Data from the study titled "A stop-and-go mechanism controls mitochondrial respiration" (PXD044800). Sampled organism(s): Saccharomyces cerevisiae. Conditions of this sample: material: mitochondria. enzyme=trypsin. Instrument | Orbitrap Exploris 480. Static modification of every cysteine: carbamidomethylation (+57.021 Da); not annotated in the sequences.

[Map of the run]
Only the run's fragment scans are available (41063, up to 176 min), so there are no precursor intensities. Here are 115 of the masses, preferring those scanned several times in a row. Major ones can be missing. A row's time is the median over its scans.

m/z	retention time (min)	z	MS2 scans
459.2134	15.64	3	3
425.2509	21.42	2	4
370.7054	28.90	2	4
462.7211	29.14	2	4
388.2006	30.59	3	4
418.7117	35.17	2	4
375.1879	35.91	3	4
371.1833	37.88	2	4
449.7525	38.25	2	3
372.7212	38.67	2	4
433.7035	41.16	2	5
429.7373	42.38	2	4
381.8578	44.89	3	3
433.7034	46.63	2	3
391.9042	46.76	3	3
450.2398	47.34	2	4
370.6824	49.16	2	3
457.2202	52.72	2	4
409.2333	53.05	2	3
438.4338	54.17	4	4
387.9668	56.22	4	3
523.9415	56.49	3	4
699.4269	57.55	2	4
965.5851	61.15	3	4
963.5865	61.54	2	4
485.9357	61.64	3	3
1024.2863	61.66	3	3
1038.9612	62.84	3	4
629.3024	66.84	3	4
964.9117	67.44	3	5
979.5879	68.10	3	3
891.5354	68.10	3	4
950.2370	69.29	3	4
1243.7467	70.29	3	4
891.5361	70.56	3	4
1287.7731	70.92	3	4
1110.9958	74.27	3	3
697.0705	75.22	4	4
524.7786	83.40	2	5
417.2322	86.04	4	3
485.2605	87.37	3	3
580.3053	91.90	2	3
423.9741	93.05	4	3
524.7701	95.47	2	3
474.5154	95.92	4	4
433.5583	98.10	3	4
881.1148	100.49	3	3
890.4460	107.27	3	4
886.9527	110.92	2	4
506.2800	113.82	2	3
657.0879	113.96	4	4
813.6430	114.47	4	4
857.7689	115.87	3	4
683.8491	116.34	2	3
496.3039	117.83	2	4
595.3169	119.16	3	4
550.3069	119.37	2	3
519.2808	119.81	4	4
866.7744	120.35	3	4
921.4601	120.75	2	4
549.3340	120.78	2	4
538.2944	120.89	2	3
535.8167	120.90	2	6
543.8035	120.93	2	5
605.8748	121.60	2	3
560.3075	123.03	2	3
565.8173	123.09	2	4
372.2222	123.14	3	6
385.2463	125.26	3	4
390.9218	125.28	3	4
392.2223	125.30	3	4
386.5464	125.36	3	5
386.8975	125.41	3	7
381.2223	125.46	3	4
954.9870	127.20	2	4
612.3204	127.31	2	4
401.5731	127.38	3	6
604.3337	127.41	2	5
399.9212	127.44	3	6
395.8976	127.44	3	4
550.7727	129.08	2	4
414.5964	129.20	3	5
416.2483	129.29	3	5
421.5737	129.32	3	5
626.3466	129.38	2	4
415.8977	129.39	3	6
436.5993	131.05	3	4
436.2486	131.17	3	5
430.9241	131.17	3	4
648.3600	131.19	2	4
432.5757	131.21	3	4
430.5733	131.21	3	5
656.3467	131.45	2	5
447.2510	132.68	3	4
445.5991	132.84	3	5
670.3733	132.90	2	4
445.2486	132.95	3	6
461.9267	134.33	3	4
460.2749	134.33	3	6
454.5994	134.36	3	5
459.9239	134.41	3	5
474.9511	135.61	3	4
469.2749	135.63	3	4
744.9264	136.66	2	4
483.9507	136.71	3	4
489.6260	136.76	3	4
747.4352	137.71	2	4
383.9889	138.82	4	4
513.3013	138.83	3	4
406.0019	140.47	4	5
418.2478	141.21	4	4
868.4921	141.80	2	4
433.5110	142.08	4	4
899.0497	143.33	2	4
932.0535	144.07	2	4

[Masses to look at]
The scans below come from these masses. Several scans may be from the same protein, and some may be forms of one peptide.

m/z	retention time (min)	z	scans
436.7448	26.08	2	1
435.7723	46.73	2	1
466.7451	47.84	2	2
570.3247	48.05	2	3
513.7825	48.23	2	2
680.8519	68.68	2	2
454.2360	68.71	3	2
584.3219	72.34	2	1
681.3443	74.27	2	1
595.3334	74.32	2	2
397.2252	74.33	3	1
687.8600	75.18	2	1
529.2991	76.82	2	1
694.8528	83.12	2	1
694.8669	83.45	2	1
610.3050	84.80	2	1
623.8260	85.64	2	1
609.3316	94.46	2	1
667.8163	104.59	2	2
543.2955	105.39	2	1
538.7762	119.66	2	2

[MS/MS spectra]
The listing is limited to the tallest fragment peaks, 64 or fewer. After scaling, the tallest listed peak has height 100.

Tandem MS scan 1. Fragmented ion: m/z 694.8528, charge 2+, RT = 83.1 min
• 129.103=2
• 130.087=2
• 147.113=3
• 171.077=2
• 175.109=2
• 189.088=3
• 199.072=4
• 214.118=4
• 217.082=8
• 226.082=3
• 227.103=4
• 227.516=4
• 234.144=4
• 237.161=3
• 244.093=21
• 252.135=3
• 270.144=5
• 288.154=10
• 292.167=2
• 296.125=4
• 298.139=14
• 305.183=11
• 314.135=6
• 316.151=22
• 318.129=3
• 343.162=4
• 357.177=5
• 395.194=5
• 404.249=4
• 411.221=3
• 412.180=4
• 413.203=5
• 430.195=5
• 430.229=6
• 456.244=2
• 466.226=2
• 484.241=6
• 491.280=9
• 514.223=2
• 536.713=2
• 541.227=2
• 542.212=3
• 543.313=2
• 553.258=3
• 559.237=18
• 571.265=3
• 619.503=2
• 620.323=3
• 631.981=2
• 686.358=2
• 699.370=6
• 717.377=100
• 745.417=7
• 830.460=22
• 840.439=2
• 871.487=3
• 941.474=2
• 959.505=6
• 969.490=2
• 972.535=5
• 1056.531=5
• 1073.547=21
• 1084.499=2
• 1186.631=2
Best candidate: (+27.99)-STVNEIPESVASK
Estimated confidence: 80%
Protein: Large ribosomal subunit protein mL44 (MRPL3, P36516), if the peptide is right
Assignments: y7 at 717.38, y8 at 830.46, b3 at 316.15, y10 at 1073.55, internal-NE at 244.09, b5 at 559.24, b3-18 at 298.14, y3 at 305.18, a3 at 288.15, y5 at 491.28, b2 at 217.08, y7-18 at 699.37, internal-PESVA at 484.24, y9 at 959.51, internal-PES at 314.14, internal-PESV at 413.20, y10-17 at 1056.53, internal-NEI at 357.18, b4 at 430.20, internal-PE at 227.10, internal-VNE at 343.16, internal-PES-18 at 296.13, b2-18 at 199.07, b4-18 at 412.18, internal-VN at 214.12, y2 at 234.14, y4 at 404.25, a2 at 189.09, internal-NE-18 at 226.08, y6 at 620.32, y1 at 147.11, b5-17 at 542.21, b5-18 at 541.23, internal-VNEI at 456.24, y1-18 at 129.10, y1-17 at 130.09

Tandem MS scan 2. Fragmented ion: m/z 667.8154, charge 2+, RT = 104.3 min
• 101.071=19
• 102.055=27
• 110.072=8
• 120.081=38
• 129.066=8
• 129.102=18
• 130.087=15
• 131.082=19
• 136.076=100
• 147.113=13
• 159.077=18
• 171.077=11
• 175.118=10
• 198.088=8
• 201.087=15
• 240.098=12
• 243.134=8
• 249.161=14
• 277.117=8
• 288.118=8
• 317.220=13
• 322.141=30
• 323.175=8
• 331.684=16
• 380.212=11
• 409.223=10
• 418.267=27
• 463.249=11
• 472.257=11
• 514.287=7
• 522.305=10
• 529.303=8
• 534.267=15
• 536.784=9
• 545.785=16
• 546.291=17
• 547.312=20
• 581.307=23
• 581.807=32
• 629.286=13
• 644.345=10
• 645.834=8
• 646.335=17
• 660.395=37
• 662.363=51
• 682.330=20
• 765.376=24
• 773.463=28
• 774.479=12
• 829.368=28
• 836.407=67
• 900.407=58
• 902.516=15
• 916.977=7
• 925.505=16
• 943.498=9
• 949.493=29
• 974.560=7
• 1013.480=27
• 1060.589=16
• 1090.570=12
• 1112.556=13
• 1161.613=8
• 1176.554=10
Best candidate: SAYLAM(+15.99)CLSFR
Estimated confidence: 99%
Protein: External NADH-ubiquinone oxidoreductase 1, mitochondrial (NDE1, P40215)
Assignments: immonium Y at 136.08, y7-64 at 836.41, y7 at 900.41, immonium F at 120.08, b3 at 322.14, y8-64 at 949.49, y6 at 829.37, y8 at 1013.48, y6-64 at 765.38, y5 at 682.33, a2 at 131.08, b2 at 159.08, y9-64 at 1112.56, y9 at 1176.55, y4 at 522.31, y3 at 409.22, y1 at 175.12
Likely co-fragmented peptide: KPIHADPPSFAEQSTSAEILETGIK, charge 4, m/z 667.35; its peaks: y1 at 147.11, y3 at 317.22, y4 at 418.27, y5 at 547.31, y6 at 660.40, b6 at 662.36, y8 at 902.52, b9 at 943.50, y10 at 1060.59, b10 at 1090.57, b11 at 1161.61

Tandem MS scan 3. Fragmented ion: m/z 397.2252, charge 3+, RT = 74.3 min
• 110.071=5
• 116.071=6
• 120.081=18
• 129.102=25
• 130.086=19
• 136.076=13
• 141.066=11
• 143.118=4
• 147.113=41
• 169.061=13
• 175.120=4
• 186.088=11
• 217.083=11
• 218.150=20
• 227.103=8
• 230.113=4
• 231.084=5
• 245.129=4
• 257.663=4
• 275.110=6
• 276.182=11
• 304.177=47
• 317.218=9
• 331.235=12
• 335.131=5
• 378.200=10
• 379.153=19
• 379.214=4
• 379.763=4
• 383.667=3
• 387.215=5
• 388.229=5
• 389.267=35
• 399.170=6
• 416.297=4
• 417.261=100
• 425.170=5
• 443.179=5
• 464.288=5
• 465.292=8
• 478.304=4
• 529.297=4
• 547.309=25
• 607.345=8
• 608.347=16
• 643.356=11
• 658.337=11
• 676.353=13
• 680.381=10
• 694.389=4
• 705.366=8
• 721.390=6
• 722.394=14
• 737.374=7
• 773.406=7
Best candidate: RFLPESELAK
Estimated confidence: 99%
Protein: Large ribosomal subunit protein mL44 (MRPL3, P36516)
Assignments: b3 at 417.26, b2 at 304.18, y1 at 147.11, a3 at 389.27, y1-18 at 129.10, y5 at 547.31, y2 at 218.15, y1-17 at 130.09, immonium F at 120.08, y6 at 676.35, y3 at 331.24, a2 at 276.18, internal-ES at 217.08, y6-18 at 658.34, b5 at 643.36, y7-18(2+) at 378.20, internal-PE at 227.10, y7 at 773.41, internal-PESE at 443.18, y5-18 at 529.30, b4(2+) at 257.66

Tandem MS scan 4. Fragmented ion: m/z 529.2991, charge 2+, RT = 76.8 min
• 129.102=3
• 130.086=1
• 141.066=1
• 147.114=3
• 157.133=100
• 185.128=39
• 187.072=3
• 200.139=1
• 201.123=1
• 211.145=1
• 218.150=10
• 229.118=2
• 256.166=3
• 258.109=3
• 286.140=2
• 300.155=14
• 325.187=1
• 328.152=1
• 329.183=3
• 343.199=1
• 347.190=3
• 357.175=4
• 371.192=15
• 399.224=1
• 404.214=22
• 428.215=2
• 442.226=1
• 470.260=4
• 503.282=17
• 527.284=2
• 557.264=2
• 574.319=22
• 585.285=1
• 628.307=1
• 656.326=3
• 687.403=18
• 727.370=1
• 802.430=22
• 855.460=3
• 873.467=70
Best candidate: AIADLAVGEAK
Estimated confidence: 99%
Protein: External NADH-ubiquinone oxidoreductase 1, mitochondrial (NDE1, P40215)
Assignments: a2 at 157.13, y9 at 873.47, b2 at 185.13, y6 at 574.32, y8 at 802.43, y4 at 404.21, y7 at 687.40, y5 at 503.28, b4 at 371.19, internal-IAD at 300.16, y2 at 218.15, internal-AVGE at 357.18, y3-18 at 329.18, b3 at 256.17, y3 at 347.19, y1 at 147.11, y1-18 at 129.10, y9-18 at 855.46, internal-GEA at 258.11, internal-AD at 187.07, internal-VGE at 286.14, internal-DL at 229.12, y2-18 at 200.14, internal-DLAV at 399.22, y1-17 at 130.09, a4 at 343.20, y2-17 at 201.12

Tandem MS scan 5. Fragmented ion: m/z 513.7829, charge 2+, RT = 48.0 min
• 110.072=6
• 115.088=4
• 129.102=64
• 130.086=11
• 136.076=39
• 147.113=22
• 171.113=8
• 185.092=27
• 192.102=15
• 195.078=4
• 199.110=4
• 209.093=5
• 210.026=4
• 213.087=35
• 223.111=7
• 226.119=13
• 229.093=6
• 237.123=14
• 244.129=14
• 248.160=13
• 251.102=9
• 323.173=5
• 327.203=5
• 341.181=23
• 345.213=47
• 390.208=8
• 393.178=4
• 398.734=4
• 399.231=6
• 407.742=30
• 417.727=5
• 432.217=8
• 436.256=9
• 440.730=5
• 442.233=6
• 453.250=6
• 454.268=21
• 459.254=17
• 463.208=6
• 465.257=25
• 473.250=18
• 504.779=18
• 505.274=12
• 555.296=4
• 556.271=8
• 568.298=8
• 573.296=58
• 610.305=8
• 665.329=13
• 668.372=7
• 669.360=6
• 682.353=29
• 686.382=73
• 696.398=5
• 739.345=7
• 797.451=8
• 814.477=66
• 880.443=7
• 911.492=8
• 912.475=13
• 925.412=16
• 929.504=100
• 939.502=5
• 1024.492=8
Best candidate: PDKINNPTK
Estimated confidence: 99%
Protein: Large ribosomal subunit protein mL44 (MRPL3, P36516)
Assignments: y8 at 929.50, y6 at 686.38, y7 at 814.48, y1-18 at 129.10, y5 at 573.30, y3 at 345.21, b2 at 213.09, y7(2+) at 407.74, b6 at 682.35, a2 at 185.09, y8(2+) at 465.26, b3 at 341.18, y1 at 147.11, b4 at 454.27, precursor-18(2+) at 504.78, y4 at 459.25, internal-DK at 244.13, b6-17 at 665.33, y2 at 248.16, y8-17 at 912.48, precursor-17(2+) at 505.27, y1-17 at 130.09, b4-18 at 436.26, b7(2+) at 390.21, y5-17 at 556.27, b8-17(2+) at 432.22, y7-17 at 797.45, y8-18 at 911.49, y6-18 at 668.37, b8 at 880.44, internal-NN at 229.09, y6-17 at 669.36, y7-17(2+) at 399.23, y4-17 at 442.23, b8(2+) at 440.73, b3-18 at 323.17, y3-18 at 327.20, y7-18(2+) at 398.73, y5-18 at 555.30, b2-18 at 195.08

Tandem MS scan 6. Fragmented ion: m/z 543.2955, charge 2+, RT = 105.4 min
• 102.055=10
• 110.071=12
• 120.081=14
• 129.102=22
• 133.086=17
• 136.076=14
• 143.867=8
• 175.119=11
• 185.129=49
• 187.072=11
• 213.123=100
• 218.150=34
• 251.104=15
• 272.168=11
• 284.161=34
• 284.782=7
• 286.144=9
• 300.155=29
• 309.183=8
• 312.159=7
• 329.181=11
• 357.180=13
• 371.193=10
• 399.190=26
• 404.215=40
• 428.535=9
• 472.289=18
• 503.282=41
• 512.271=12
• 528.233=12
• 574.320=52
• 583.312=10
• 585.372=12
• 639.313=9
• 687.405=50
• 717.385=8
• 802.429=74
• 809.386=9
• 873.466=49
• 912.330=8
Against scan 4, this peptide measures about 27.99 Da heavier. Shared peaks include that scan's y2, y4, y5, y6, y7, y8 and y9. Moved by the same mass: that scan's b2 to 213.12, b3 to 284.16, b4 to 399.19.
Best candidate: (+27.99)-AIADLAVGEAK
Estimated confidence: 85%
Protein: External NADH-ubiquinone oxidoreductase 1, mitochondrial (NDE1, P40215)
Assignments: b2 at 213.12, y8 at 802.43, y6 at 574.32, y7 at 687.41, y9 at 873.47, a2 at 185.13, y5 at 503.28, y4 at 404.22, y2 at 218.15, b3 at 284.16, internal-IAD at 300.16, b4 at 399.19, y1-18 at 129.10, internal-AVGE at 357.18, b5 at 512.27, internal-AD at 187.07, y3-18 at 329.18, immonium E at 102.06, b6 at 583.31, a4 at 371.19

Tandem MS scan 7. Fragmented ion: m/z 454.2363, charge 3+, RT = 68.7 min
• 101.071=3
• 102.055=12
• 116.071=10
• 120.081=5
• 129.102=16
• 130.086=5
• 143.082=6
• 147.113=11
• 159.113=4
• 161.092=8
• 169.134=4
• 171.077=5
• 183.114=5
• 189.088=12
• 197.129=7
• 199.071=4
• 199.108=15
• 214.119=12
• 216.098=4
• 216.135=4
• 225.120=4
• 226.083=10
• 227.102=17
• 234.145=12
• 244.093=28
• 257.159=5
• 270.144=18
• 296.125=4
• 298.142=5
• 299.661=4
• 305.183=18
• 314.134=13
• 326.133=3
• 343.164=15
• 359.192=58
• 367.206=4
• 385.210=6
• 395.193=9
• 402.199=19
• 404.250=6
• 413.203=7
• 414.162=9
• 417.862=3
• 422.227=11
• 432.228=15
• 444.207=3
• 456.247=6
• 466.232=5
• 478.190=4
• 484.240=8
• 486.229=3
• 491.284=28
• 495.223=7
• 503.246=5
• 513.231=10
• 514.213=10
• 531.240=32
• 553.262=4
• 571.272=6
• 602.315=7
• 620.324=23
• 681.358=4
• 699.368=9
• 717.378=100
Best candidate: STVNEIPESVASK
Estimated confidence: 99%
Protein: Large ribosomal subunit protein mL44 (MRPL3, P36516)
Assignments: y7 at 717.38, y7(2+) at 359.19, b5 at 531.24, y5 at 491.28, internal-NE at 244.09, y6 at 620.32, b4 at 402.20, b3-18 at 270.14, y3 at 305.18, internal-PE at 227.10, y1-18 at 129.10, internal-PE-28 at 199.11, internal-VNE at 343.16, internal-PES at 314.13, b2 at 189.09, internal-VN at 214.12, immonium E at 102.06, y2 at 234.15, y1 at 147.11, b5-17 at 514.21, b5-18 at 513.23, internal-NE-18 at 226.08, y7-18 at 699.37, a2 at 161.09, internal-PESVA at 484.24, y6-18 at 602.32, internal-PESV at 413.20, internal-VNEI at 456.25, internal-PESVAS at 571.27, y4 at 404.25, b2-18 at 171.08, y1-17 at 130.09, a5 at 503.25, internal-PES-18 at 296.13, internal-NE-28 at 216.10, y2-18 at 216.14, internal-TVNE at 444.21

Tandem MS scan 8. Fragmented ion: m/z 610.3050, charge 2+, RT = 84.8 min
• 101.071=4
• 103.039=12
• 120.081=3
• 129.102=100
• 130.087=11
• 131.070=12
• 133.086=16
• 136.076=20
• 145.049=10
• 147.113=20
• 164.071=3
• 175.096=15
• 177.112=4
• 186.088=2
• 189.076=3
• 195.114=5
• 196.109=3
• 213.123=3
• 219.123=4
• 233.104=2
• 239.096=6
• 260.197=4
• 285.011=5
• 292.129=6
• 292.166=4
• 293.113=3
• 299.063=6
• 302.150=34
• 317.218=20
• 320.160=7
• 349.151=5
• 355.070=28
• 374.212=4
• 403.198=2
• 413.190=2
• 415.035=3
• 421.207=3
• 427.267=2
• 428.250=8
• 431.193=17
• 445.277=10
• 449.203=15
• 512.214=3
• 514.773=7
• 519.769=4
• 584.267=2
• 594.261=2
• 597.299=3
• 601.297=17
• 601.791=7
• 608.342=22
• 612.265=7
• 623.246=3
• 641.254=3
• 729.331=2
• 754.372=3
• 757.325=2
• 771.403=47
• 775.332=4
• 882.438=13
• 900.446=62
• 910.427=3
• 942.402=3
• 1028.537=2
Best candidate: (+27.99)-YKEYYQGLK
Estimated confidence: 90%
Protein: Large ribosomal subunit protein mL44 (MRPL3, P36516)
Assignments: y1-18 at 129.10, y7 at 900.45, y6 at 771.40, b2-18 at 302.15, y5 at 608.34, y1 at 147.11, y3 at 317.22, immonium Y at 136.08, precursor-18(2+) at 601.30, b3-18 at 431.19, b3 at 449.20, y7-18 at 882.44, y1-17 at 130.09, y4 at 445.28, y4-17 at 428.25, b2 at 320.16, b4 at 612.27, precursor-17(2+) at 601.79, y8(2+) at 514.77, internal-YQ at 292.13, internal-YQG at 349.15, immonium Q at 101.07, b5 at 775.33, a2 at 292.17, y2 at 260.20, internal-YYQG at 512.21, b7-18 at 942.40, a1 at 164.07, a3 at 421.21, y6-17 at 754.37, internal-EY at 293.11, a4 at 584.27, y8 at 1028.54, y4-18 at 427.27, internal-QG at 186.09, b5-18 at 757.33, b4-18 at 594.26

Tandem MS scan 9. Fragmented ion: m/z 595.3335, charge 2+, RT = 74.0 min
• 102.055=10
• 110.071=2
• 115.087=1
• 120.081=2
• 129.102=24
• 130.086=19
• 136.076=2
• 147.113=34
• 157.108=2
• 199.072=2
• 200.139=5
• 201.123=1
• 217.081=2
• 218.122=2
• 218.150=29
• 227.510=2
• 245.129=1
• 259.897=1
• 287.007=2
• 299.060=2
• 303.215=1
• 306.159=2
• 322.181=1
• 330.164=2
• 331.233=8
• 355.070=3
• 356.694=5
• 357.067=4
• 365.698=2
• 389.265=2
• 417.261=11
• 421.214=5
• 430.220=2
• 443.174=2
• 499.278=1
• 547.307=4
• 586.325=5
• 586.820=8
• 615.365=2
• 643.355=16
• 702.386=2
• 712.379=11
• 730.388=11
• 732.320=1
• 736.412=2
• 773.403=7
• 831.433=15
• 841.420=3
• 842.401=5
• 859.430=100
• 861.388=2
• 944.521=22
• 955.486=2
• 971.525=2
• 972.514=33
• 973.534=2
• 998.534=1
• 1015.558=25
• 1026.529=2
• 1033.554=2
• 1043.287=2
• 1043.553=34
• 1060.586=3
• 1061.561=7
The same neutral mass as scan 3, in a different charge state and at about the same time. Shared peaks include that scan's b3, b5, y1, y2, y3, y5 and y7.
Best candidate: RFLPESELAK
Estimated confidence: 99%
Protein: Large ribosomal subunit protein mL44 (MRPL3, P36516)
Assignments: b7 at 859.43, b9 at 1043.55, y1 at 147.11, b8 at 972.51, y2 at 218.15, a9 at 1015.56, y1-18 at 129.10, a8 at 944.52, y1-17 at 130.09, b5 at 643.36, a7 at 831.43, b6 at 730.39, b3 at 417.26, b6-18 at 712.38, immonium E at 102.06, y3 at 331.23, precursor-17(2+) at 586.82, y7 at 773.40, b6-18(2+) at 356.69, y2-18 at 200.14, b7-17 at 842.40, b7-18(2+) at 421.21, precursor-18(2+) at 586.33, y5 at 547.31, b7-18 at 841.42, a3 at 389.27, b7(2+) at 430.22, b6(2+) at 365.70, internal-PESE at 443.17, b9-17 at 1026.53, internal-ES at 217.08, b8-17 at 955.49, y9 at 1033.55, internal-ES-18 at 199.07, y6-17(2+) at 330.16, immonium F at 120.08, y2-17 at 201.12, b5(2+) at 322.18

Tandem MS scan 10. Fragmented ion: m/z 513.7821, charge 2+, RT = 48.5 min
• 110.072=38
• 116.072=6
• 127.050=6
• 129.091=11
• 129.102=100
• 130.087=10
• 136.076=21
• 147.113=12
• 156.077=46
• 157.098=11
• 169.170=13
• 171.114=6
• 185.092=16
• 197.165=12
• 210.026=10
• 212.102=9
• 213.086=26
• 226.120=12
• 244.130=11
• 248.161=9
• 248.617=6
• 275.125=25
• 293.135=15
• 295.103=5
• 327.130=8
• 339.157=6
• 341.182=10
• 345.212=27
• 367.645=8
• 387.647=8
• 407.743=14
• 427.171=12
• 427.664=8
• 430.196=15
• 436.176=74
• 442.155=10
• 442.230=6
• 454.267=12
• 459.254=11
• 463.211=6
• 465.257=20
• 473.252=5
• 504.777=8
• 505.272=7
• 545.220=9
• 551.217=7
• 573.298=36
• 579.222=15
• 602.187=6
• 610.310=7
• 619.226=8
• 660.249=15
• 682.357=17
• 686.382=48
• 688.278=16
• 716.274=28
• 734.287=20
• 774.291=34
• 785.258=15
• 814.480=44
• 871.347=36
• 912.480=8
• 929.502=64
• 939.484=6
The same precursor as scan 5. Recurring here: that scan's y3, y4, y5, y6, y7, y7(2+), y8 and y8(2+).
Best candidate: PDKINNPTK
Estimated confidence: 99%
Protein: Large ribosomal subunit protein mL44 (MRPL3, P36516)
Assignments: y1-18 at 129.10, y8 at 929.50, y6 at 686.38, y7 at 814.48, y5 at 573.30, y3 at 345.21, b2 at 213.09, y8(2+) at 465.26, b6 at 682.36, a2 at 185.09, y7(2+) at 407.74, b4 at 454.27, y1 at 147.11, y4 at 459.25, y1-17 at 130.09, b3 at 341.18, y2 at 248.16, precursor-18(2+) at 504.78, y8-17 at 912.48, precursor-17(2+) at 505.27, y4-17 at 442.23

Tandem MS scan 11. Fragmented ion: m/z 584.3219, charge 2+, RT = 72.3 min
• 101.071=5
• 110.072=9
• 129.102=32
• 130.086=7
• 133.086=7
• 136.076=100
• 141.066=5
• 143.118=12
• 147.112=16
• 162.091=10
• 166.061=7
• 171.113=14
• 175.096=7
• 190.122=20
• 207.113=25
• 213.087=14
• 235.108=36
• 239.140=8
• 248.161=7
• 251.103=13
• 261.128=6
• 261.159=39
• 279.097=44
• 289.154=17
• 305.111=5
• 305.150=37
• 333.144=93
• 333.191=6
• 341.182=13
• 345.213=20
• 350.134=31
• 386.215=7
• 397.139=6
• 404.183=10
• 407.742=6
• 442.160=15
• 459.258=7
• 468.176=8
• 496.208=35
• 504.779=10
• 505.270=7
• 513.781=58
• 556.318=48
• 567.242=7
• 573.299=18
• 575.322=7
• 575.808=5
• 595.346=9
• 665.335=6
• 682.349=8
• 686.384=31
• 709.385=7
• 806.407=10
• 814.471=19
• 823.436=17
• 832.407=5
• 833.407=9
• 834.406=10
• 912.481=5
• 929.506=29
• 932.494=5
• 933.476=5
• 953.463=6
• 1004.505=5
Compared with scan 5, the neutral mass is about 141.08 Da heavier. The peaks in common include scan 5's y2, y3, y4, y5, y6, y7, y7(2+) and y8. Shifted by that mass: scan 5's b4 to 595.35 (b5 here), b6 to 823.44 (b7 here).
Best candidate: (+27.99)-LPDKINNPTK
Estimated confidence: 75%
Protein: Large ribosomal subunit protein mL44 (MRPL3, P36516), if the peptide is right
Assignments: y9(2+) at 513.78, y1-18 at 129.10, y6 at 686.38, y8 at 929.51, y3 at 345.21, y7 at 814.47, y5 at 573.30, b7 at 823.44, y1 at 147.11, internal-PDK at 341.18, y9-18(2+) at 504.78, b7-17 at 806.41, b5 at 595.35, b2 at 239.14, internal-PDKINN at 682.35, b6 at 709.39, y1-17 at 130.09, y9-17(2+) at 505.27, y4 at 459.26, y2 at 248.16, precursor-18(2+) at 575.32, y7(2+) at 407.74, y8-17 at 912.48, precursor-17(2+) at 575.81, b9-17 at 1004.51

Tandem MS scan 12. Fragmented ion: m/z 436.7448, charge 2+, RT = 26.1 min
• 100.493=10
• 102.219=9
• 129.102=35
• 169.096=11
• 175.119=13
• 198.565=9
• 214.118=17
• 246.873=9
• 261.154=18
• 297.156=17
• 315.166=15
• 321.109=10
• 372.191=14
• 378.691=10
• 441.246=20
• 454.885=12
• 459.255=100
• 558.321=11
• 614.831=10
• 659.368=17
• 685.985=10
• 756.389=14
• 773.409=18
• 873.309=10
Best candidate: VNTVPTNK
Estimated confidence: 99%
Protein: Large ribosomal subunit protein mL44 (MRPL3, P36516)
Assignments: y4 at 459.26, y1-18 at 129.10, y4-18 at 441.25, y2 at 261.15, y7 at 773.41, b3-18 at 297.16, b2 at 214.12, y6 at 659.37, b3 at 315.17, y7-17 at 756.39, y5 at 558.32, y7-17(2+) at 378.69

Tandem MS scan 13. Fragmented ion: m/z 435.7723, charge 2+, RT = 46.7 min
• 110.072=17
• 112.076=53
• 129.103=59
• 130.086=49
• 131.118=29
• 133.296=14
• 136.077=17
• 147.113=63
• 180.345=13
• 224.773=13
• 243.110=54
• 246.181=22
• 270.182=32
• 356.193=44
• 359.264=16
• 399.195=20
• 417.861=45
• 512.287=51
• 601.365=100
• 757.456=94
Best candidate: LK(+27.99)NQIVK
Estimated confidence: 70%
Other possibilities: (+27.99)-LKNQIVK 20%
These differ only in where the modification sits.
Protein: External NADH-ubiquinone oxidoreductase 1, mitochondrial (NDE1, P40215)
Assignments (first sequence): y5 at 601.37, y6 at 757.46, y1 at 147.11, y1-18 at 129.10, internal-NQ at 243.11, b4 at 512.29, y1-17 at 130.09, internal-NQI at 356.19, b2 at 270.18, y2 at 246.18, y3 at 359.26

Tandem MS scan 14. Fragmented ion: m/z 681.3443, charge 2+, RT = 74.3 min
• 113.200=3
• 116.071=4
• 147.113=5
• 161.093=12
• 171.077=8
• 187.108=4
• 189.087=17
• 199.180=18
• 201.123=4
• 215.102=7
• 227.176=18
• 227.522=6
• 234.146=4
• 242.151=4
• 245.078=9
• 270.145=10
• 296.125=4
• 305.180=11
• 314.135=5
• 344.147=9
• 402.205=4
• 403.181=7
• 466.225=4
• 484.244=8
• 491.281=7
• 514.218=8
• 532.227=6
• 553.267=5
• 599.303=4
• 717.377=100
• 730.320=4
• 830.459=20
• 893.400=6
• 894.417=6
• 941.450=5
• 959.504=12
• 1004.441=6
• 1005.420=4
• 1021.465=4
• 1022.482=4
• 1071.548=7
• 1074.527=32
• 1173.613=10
Against scan 7, this peptide measures about 0.99 Da heavier. Recurring here: scan 7's b2, y1, y2, y3, y5 and y7. Shifted by that mass: that scan's b4 to 403.18, b5 to 532.23.
Best candidate: STVN(+0.98)EIPESVASK
Estimated confidence: 99%
Protein: Large ribosomal subunit protein mL44 (MRPL3, P36516)
Assignments: y7 at 717.38, y10 at 1074.53, y8 at 830.46, b2 at 189.09, y9 at 959.50, a2 at 161.09, y3 at 305.18, y11 at 1173.61, b3-18 at 270.15, internal-VN(+0.98)E at 344.15, internal-N(+0.98)E at 245.08, b2-18 at 171.08, b5-18 at 514.22, y5 at 491.28, b4 at 403.18, internal-VN(+0.98) at 215.10, b5 at 532.23, y1 at 147.11, internal-PES at 314.14, internal-PES-18 at 296.13, internal-TV at 201.12, internal-SV at 187.11, y2 at 234.15

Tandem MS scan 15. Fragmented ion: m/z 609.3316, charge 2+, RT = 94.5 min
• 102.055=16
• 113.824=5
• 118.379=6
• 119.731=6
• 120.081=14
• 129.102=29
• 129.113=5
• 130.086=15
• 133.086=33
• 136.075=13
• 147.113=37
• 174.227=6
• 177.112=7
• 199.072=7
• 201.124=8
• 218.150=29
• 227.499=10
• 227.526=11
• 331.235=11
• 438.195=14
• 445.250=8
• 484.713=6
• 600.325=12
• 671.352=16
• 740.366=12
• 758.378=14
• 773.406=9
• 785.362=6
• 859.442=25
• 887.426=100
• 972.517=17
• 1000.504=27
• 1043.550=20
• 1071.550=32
Compared with scan 3, the neutral mass is about 27.99 Da heavier. Shared peaks include that scan's y1, y2, y3 and y7. Moved by the same mass: that scan's b5 to 671.35.
Best candidate: (+27.99)-RFLPESELAK
Estimated confidence: 75%
Protein: Large ribosomal subunit protein mL44 (MRPL3, P36516), if the peptide is right
Assignments: b7 at 887.43, y1 at 147.11, b9 at 1071.55, y2 at 218.15, y1-18 at 129.10, b8 at 1000.50, a9 at 1043.55, a8 at 972.52, immonium E at 102.06, b5 at 671.35, y1-17 at 130.09, immonium F at 120.08, b6 at 758.38, precursor-18(2+) at 600.33, b6-18 at 740.37, y3 at 331.24, y7 at 773.41, y2-17 at 201.12, immonium R at 129.11

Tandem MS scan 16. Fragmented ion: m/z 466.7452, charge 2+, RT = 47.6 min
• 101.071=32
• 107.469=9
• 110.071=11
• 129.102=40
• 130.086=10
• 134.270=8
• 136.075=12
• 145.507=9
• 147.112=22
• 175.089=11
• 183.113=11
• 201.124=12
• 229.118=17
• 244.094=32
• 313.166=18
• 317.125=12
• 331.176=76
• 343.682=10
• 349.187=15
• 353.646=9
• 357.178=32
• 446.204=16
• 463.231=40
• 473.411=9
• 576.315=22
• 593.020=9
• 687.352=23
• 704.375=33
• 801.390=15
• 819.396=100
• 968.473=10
Best candidate: IDQLNW(+15.99)K
Estimated confidence: 90%
Protein: External NADH-ubiquinone oxidoreductase 1, mitochondrial (NDE1, P40215)
Assignments: y6 at 819.40, y2-18 at 331.18, y3 at 463.23, y1-18 at 129.10, y5 at 704.38, immonium Q at 101.07, internal-DQ at 244.09, b3 at 357.18, y5-17 at 687.35, y1 at 147.11, y4 at 576.32, b2 at 229.12, y3-17 at 446.20, y6-18 at 801.39, y2 at 349.19, a2 at 201.12, internal-NW(+15.99) at 317.13, y1-17 at 130.09

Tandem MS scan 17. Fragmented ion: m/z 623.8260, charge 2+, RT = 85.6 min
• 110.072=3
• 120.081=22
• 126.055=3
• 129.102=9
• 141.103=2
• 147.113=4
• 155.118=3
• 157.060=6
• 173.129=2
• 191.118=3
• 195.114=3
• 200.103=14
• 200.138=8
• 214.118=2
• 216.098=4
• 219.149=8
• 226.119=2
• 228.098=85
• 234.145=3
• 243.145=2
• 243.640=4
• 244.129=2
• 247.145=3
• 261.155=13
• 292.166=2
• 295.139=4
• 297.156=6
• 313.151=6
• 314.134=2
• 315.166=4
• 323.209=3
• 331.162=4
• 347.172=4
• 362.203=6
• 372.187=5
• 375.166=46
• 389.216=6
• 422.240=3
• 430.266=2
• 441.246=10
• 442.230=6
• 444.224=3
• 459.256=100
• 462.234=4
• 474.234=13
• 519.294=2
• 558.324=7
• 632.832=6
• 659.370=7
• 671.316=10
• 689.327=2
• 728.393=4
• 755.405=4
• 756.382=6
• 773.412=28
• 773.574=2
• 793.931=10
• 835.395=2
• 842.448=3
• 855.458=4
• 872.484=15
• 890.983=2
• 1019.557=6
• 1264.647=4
Compared with scan 12, the neutral mass is about 374.16 Da heavier. The peaks in common include that scan's y2, y4, y5, y6 and y7. Moved by the same mass: that scan's b3 to 689.33 (b7 here).
Best candidate: (+27.99)-GAAFVNTVPTNK
Estimated confidence: 90%
Protein: Large ribosomal subunit protein mL44 (MRPL3, P36516)
Assignments: y4 at 459.26, b3 at 228.10, b4 at 375.17, y7 at 773.41, immonium F at 120.08, y8 at 872.48, a3 at 200.10, y2 at 261.16, b5 at 474.23, y4-18 at 441.25, b7-18 at 671.32, y1-18 at 129.10, internal-FV-28 at 219.15, y5 at 558.32, y6 at 659.37, y3 at 362.20, y7-17 at 756.38, b2 at 157.06, internal-AAFV at 389.22, internal-VNT-18 at 297.16, y9 at 1019.56, internal-PTN at 313.15, y4-17 at 442.23, y7-18 at 755.41, y8-17 at 855.46, a4 at 347.17, y1 at 147.11, internal-NT at 216.10, internal-PTN-18 at 295.14, internal-VNT at 315.17, internal-FVNT at 462.23, internal-FV at 247.15, y2-17 at 244.13, b7 at 689.33, y2-18 at 243.15, internal-VN at 214.12

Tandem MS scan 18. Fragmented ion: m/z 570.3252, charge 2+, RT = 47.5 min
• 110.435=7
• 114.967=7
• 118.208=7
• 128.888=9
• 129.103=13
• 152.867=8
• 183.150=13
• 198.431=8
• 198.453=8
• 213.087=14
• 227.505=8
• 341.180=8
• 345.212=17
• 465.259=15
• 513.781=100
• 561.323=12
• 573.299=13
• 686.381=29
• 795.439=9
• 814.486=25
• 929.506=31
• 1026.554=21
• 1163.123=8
Compared with scan 5, this peptide measures about 113.08 Da heavier. The peaks in common include that scan's y3, y5, y6, y7, y8 and y8(2+). Shifted by that mass: scan 5's b6 to 795.44 (b7 here).
Best candidate: LPDKINNPTK
Estimated confidence: 99%
Protein: Large ribosomal subunit protein mL44 (MRPL3, P36516)
Assignments: y9(2+) at 513.78, y8 at 929.51, y6 at 686.38, y7 at 814.49, y9 at 1026.55, y3 at 345.21, y8(2+) at 465.26, internal-PD at 213.09, y1-18 at 129.10, y5 at 573.30, a2 at 183.15, precursor-18(2+) at 561.32, b7 at 795.44, internal-PDK at 341.18

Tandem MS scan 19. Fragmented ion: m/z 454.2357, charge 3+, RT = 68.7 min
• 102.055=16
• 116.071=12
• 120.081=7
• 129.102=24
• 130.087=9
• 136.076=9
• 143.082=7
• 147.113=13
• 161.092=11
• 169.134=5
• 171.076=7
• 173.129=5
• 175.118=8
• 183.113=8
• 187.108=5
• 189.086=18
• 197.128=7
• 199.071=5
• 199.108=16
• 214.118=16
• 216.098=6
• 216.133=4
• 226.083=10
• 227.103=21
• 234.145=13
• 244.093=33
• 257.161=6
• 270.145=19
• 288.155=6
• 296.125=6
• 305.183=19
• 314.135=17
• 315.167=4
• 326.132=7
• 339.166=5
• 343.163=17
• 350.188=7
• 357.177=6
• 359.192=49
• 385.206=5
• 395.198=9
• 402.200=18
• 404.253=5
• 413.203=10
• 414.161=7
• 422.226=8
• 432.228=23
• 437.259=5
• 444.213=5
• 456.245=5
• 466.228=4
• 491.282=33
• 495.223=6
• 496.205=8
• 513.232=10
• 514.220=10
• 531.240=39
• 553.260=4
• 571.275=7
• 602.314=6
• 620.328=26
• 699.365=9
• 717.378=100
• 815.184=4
Same precursor as scan 7 and at about the same time. Shared peaks include that scan's y1, y2, y3, y4, y5, y6, y7 and y7(2+).
Best candidate: STVNEIPESVASK
Estimated confidence: 99%
Protein: Large ribosomal subunit protein mL44 (MRPL3, P36516)
Assignments: y7 at 717.38, y7(2+) at 359.19, b5 at 531.24, internal-NE at 244.09, y5 at 491.28, y6 at 620.33, y1-18 at 129.10, internal-PE at 227.10, b3-18 at 270.15, y3 at 305.18, b2 at 189.09, b4 at 402.20, internal-PES at 314.14, internal-VNE at 343.16, internal-PE-28 at 199.11, immonium E at 102.06, internal-VN at 214.12, y2 at 234.15, y1 at 147.11, a2 at 161.09, internal-PESV at 413.20, b5-18 at 513.23, internal-NE-18 at 226.08, b5-17 at 514.22, y1-17 at 130.09, y7-18 at 699.37, y7-18(2+) at 350.19, internal-PESVAS at 571.28, b2-18 at 171.08, internal-NE-28 at 216.10, b3 at 288.16, internal-PES-18 at 296.13, internal-NEI at 357.18, y6-18 at 602.31, internal-SV at 187.11, internal-NEI-18 at 339.17, internal-VNEI at 456.25, y4 at 404.25, internal-TVN at 315.17, y2-18 at 216.13

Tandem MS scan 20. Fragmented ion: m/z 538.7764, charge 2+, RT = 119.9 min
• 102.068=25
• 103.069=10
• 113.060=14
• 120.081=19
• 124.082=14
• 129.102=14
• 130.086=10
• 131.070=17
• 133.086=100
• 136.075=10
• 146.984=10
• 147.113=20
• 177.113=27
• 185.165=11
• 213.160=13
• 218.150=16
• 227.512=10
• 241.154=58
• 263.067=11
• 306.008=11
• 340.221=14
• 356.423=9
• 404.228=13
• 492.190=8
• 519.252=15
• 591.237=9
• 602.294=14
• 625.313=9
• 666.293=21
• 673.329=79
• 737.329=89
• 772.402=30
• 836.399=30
Best candidate: (+27.99)-VLVAM(+15.99)DWAK
Estimated confidence: 85%
Protein: External NADH-ubiquinone oxidoreductase 1, mitochondrial (NDE1, P40215)
Assignments: y6 at 737.33, b6 at 673.33, b2 at 241.15, y7 at 836.40, y7-64 at 772.40, y5 at 666.29, y1 at 147.11, y2 at 218.15, y4 at 519.25, y5-64 at 602.29, b3 at 340.22, y1-18 at 129.10, a2 at 213.16, y3 at 404.23, internal-M(+15.99)D at 263.07, y1-17 at 130.09

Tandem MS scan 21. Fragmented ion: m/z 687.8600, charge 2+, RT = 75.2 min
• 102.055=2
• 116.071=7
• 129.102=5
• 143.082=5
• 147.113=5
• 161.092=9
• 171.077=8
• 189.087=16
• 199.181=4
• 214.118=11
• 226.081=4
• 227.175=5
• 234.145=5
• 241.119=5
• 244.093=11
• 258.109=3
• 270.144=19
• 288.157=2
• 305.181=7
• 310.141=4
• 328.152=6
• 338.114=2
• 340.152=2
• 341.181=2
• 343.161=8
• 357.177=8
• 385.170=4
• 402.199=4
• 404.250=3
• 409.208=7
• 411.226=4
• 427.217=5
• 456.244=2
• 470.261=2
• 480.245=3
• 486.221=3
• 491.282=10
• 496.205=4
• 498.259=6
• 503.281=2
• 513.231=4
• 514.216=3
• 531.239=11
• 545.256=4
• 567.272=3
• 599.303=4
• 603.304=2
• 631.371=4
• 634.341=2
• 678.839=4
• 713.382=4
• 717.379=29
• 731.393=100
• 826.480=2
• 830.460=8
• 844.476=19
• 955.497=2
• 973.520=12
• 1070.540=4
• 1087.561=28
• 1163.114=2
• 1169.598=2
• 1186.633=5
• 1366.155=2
Relative to scan 7, the neutral mass is about 14.02 Da heavier. The peaks in common include scan 7's b2, b4, b5, y1, y2, y3, y4 and y5. Shifted by that mass: scan 7's y6 to 634.34, y7 to 731.39.
Best candidate: STVNEIPE(+14.02)SVASK
Estimated confidence: 90%
Protein: Large ribosomal subunit protein mL44 (MRPL3, P36516)
Assignments: y7 at 731.39, y10 at 1087.56, y8 at 844.48, b3-18 at 270.14, b2 at 189.09, y9 at 973.52, internal-VN at 214.12, internal-NE at 244.09, b5 at 531.24, y5 at 491.28, a2 at 161.09, internal-VNE at 343.16, b2-18 at 171.08, internal-NEI at 357.18, y3 at 305.18, internal-PE(+14.02)SVA at 498.26, internal-PE(+14.02)S at 328.15, y11 at 1186.63, internal-PE(+14.02)SV at 427.22, internal-PE(+14.02) at 241.12, y1-18 at 129.10, y2 at 234.15, y1 at 147.11, y7-18 at 713.38, b5-18 at 513.23, b10 at 1070.54, b4 at 402.20, b4-17 at 385.17, internal-NE-18 at 226.08, internal-PE(+14.02)S-18 at 310.14, y4 at 404.25, b5-17 at 514.22, b3 at 288.16, internal-VNEI at 456.24, y6 at 634.34, immonium E at 102.06, y11-17 at 1169.60

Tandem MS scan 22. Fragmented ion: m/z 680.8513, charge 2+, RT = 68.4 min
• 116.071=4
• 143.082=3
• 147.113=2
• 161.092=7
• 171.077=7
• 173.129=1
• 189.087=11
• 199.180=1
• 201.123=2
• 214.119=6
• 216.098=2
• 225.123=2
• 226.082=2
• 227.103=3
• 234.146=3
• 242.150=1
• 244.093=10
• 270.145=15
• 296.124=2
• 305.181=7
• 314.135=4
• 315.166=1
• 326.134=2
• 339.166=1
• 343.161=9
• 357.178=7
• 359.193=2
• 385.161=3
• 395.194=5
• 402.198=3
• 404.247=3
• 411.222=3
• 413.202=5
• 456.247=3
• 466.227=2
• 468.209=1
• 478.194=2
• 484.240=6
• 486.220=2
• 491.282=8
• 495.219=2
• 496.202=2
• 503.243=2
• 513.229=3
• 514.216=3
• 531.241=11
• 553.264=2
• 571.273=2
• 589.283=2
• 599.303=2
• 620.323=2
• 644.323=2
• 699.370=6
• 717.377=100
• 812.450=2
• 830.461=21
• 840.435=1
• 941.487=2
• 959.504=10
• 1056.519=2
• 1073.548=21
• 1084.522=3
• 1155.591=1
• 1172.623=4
Same neutral mass as scan 7, at another charge and at about the same time. Shared peaks include that scan's y1, y2, y3, y4, y5, y6, y7 and y7(2+).
Best candidate: STVNEIPESVASK
Estimated confidence: 99%
Protein: Large ribosomal subunit protein mL44 (MRPL3, P36516)
Assignments: y7 at 717.38, y8 at 830.46, y10 at 1073.55, b3-18 at 270.15, b2 at 189.09, b5 at 531.24, y9 at 959.50, internal-NE at 244.09, internal-VNE at 343.16, y5 at 491.28, y3 at 305.18, a2 at 161.09, b2-18 at 171.08, internal-NEI at 357.18, y7-18 at 699.37, internal-VN at 214.12, internal-PESVA at 484.24, internal-PESV at 413.20, y11 at 1172.62, internal-PES at 314.14, b4 at 402.20, internal-PE at 227.10, b5-18 at 513.23, y2 at 234.15, b5-17 at 514.22, y4 at 404.25, internal-VNEI at 456.25, y1 at 147.11, y9-18 at 941.49, internal-PESVAS at 571.27, y6 at 620.32, b10 at 1056.52, y7(2+) at 359.19, internal-NE-18 at 226.08, internal-PES-18 at 296.12, y8-18 at 812.45, a5 at 503.24, internal-NE-28 at 216.10, internal-TV at 201.12, b6 at 644.32, internal-NEI-18 at 339.17, internal-TV-28 at 173.13, y11-17 at 1155.59, internal-TVN at 315.17

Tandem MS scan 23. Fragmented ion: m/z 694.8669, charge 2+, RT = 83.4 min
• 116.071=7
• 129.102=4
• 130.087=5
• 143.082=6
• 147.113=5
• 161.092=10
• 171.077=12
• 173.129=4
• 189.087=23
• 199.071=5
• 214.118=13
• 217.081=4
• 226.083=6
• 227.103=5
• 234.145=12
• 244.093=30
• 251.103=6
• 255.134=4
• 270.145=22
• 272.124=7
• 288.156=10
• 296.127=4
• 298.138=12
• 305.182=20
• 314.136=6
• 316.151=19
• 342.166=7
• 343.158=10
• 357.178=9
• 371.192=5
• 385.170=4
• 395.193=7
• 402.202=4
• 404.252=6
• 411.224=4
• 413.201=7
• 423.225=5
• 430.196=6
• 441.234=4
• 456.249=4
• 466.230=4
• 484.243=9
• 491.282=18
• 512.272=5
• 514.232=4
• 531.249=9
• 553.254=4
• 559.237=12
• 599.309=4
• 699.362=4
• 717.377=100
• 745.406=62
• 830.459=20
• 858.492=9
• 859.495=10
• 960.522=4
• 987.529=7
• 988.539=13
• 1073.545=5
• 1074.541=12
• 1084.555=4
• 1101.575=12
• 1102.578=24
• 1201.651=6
Best candidate: not identified

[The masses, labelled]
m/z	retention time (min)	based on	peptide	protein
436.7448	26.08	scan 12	VNTVPTNK	MRPL3
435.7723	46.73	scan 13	LK(+27.99)NQIVK (site uncertain)	NDE1
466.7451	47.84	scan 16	IDQLNW(+15.99)K	NDE1
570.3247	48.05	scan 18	LPDKINNPTK	MRPL3
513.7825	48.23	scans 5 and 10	PDKINNPTK	MRPL3
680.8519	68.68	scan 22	STVNEIPESVASK	MRPL3
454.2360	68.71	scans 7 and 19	STVNEIPESVASK	MRPL3
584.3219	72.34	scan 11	(+27.99)-LPDKINNPTK (uncertain)	MRPL3, if the peptide is right
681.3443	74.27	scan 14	STVN(+0.98)EIPESVASK	MRPL3
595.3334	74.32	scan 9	RFLPESELAK	MRPL3
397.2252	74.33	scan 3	RFLPESELAK	MRPL3
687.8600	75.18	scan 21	STVNEIPE(+14.02)SVASK	MRPL3
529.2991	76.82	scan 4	AIADLAVGEAK	NDE1
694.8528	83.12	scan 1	(+27.99)-STVNEIPESVASK (uncertain)	MRPL3, if the peptide is right
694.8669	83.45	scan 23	not assigned	-
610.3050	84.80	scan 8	(+27.99)-YKEYYQGLK	MRPL3
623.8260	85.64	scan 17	(+27.99)-GAAFVNTVPTNK	MRPL3
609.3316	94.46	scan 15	(+27.99)-RFLPESELAK (uncertain)	MRPL3, if the peptide is right
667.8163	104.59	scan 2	SAYLAM(+15.99)CLSFR	NDE1
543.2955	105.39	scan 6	(+27.99)-AIADLAVGEAK	NDE1
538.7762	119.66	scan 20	(+27.99)-VLVAM(+15.99)DWAK	NDE1

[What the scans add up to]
- Scans 2, 4, 6, 13, 16 and 20: 5 peptides of External NADH-ubiquinone oxidoreductase 1, mitochondrial (NDE1, P40215). These scans cover residues 456-462, 475-481, 505-515, 529-539 and 542-550 of its 560 residues.
- Scans 3, 5, 7, 8, 9, 10, 12, 14, 17, 18, 19, 21 and 22: 7 peptides of Large ribosomal subunit protein mL44 (MRPL3, P36516). These scans cover residues 63-94 and 127-148 of its 390 residues. Scans 1, 11 and 15 may belong here too.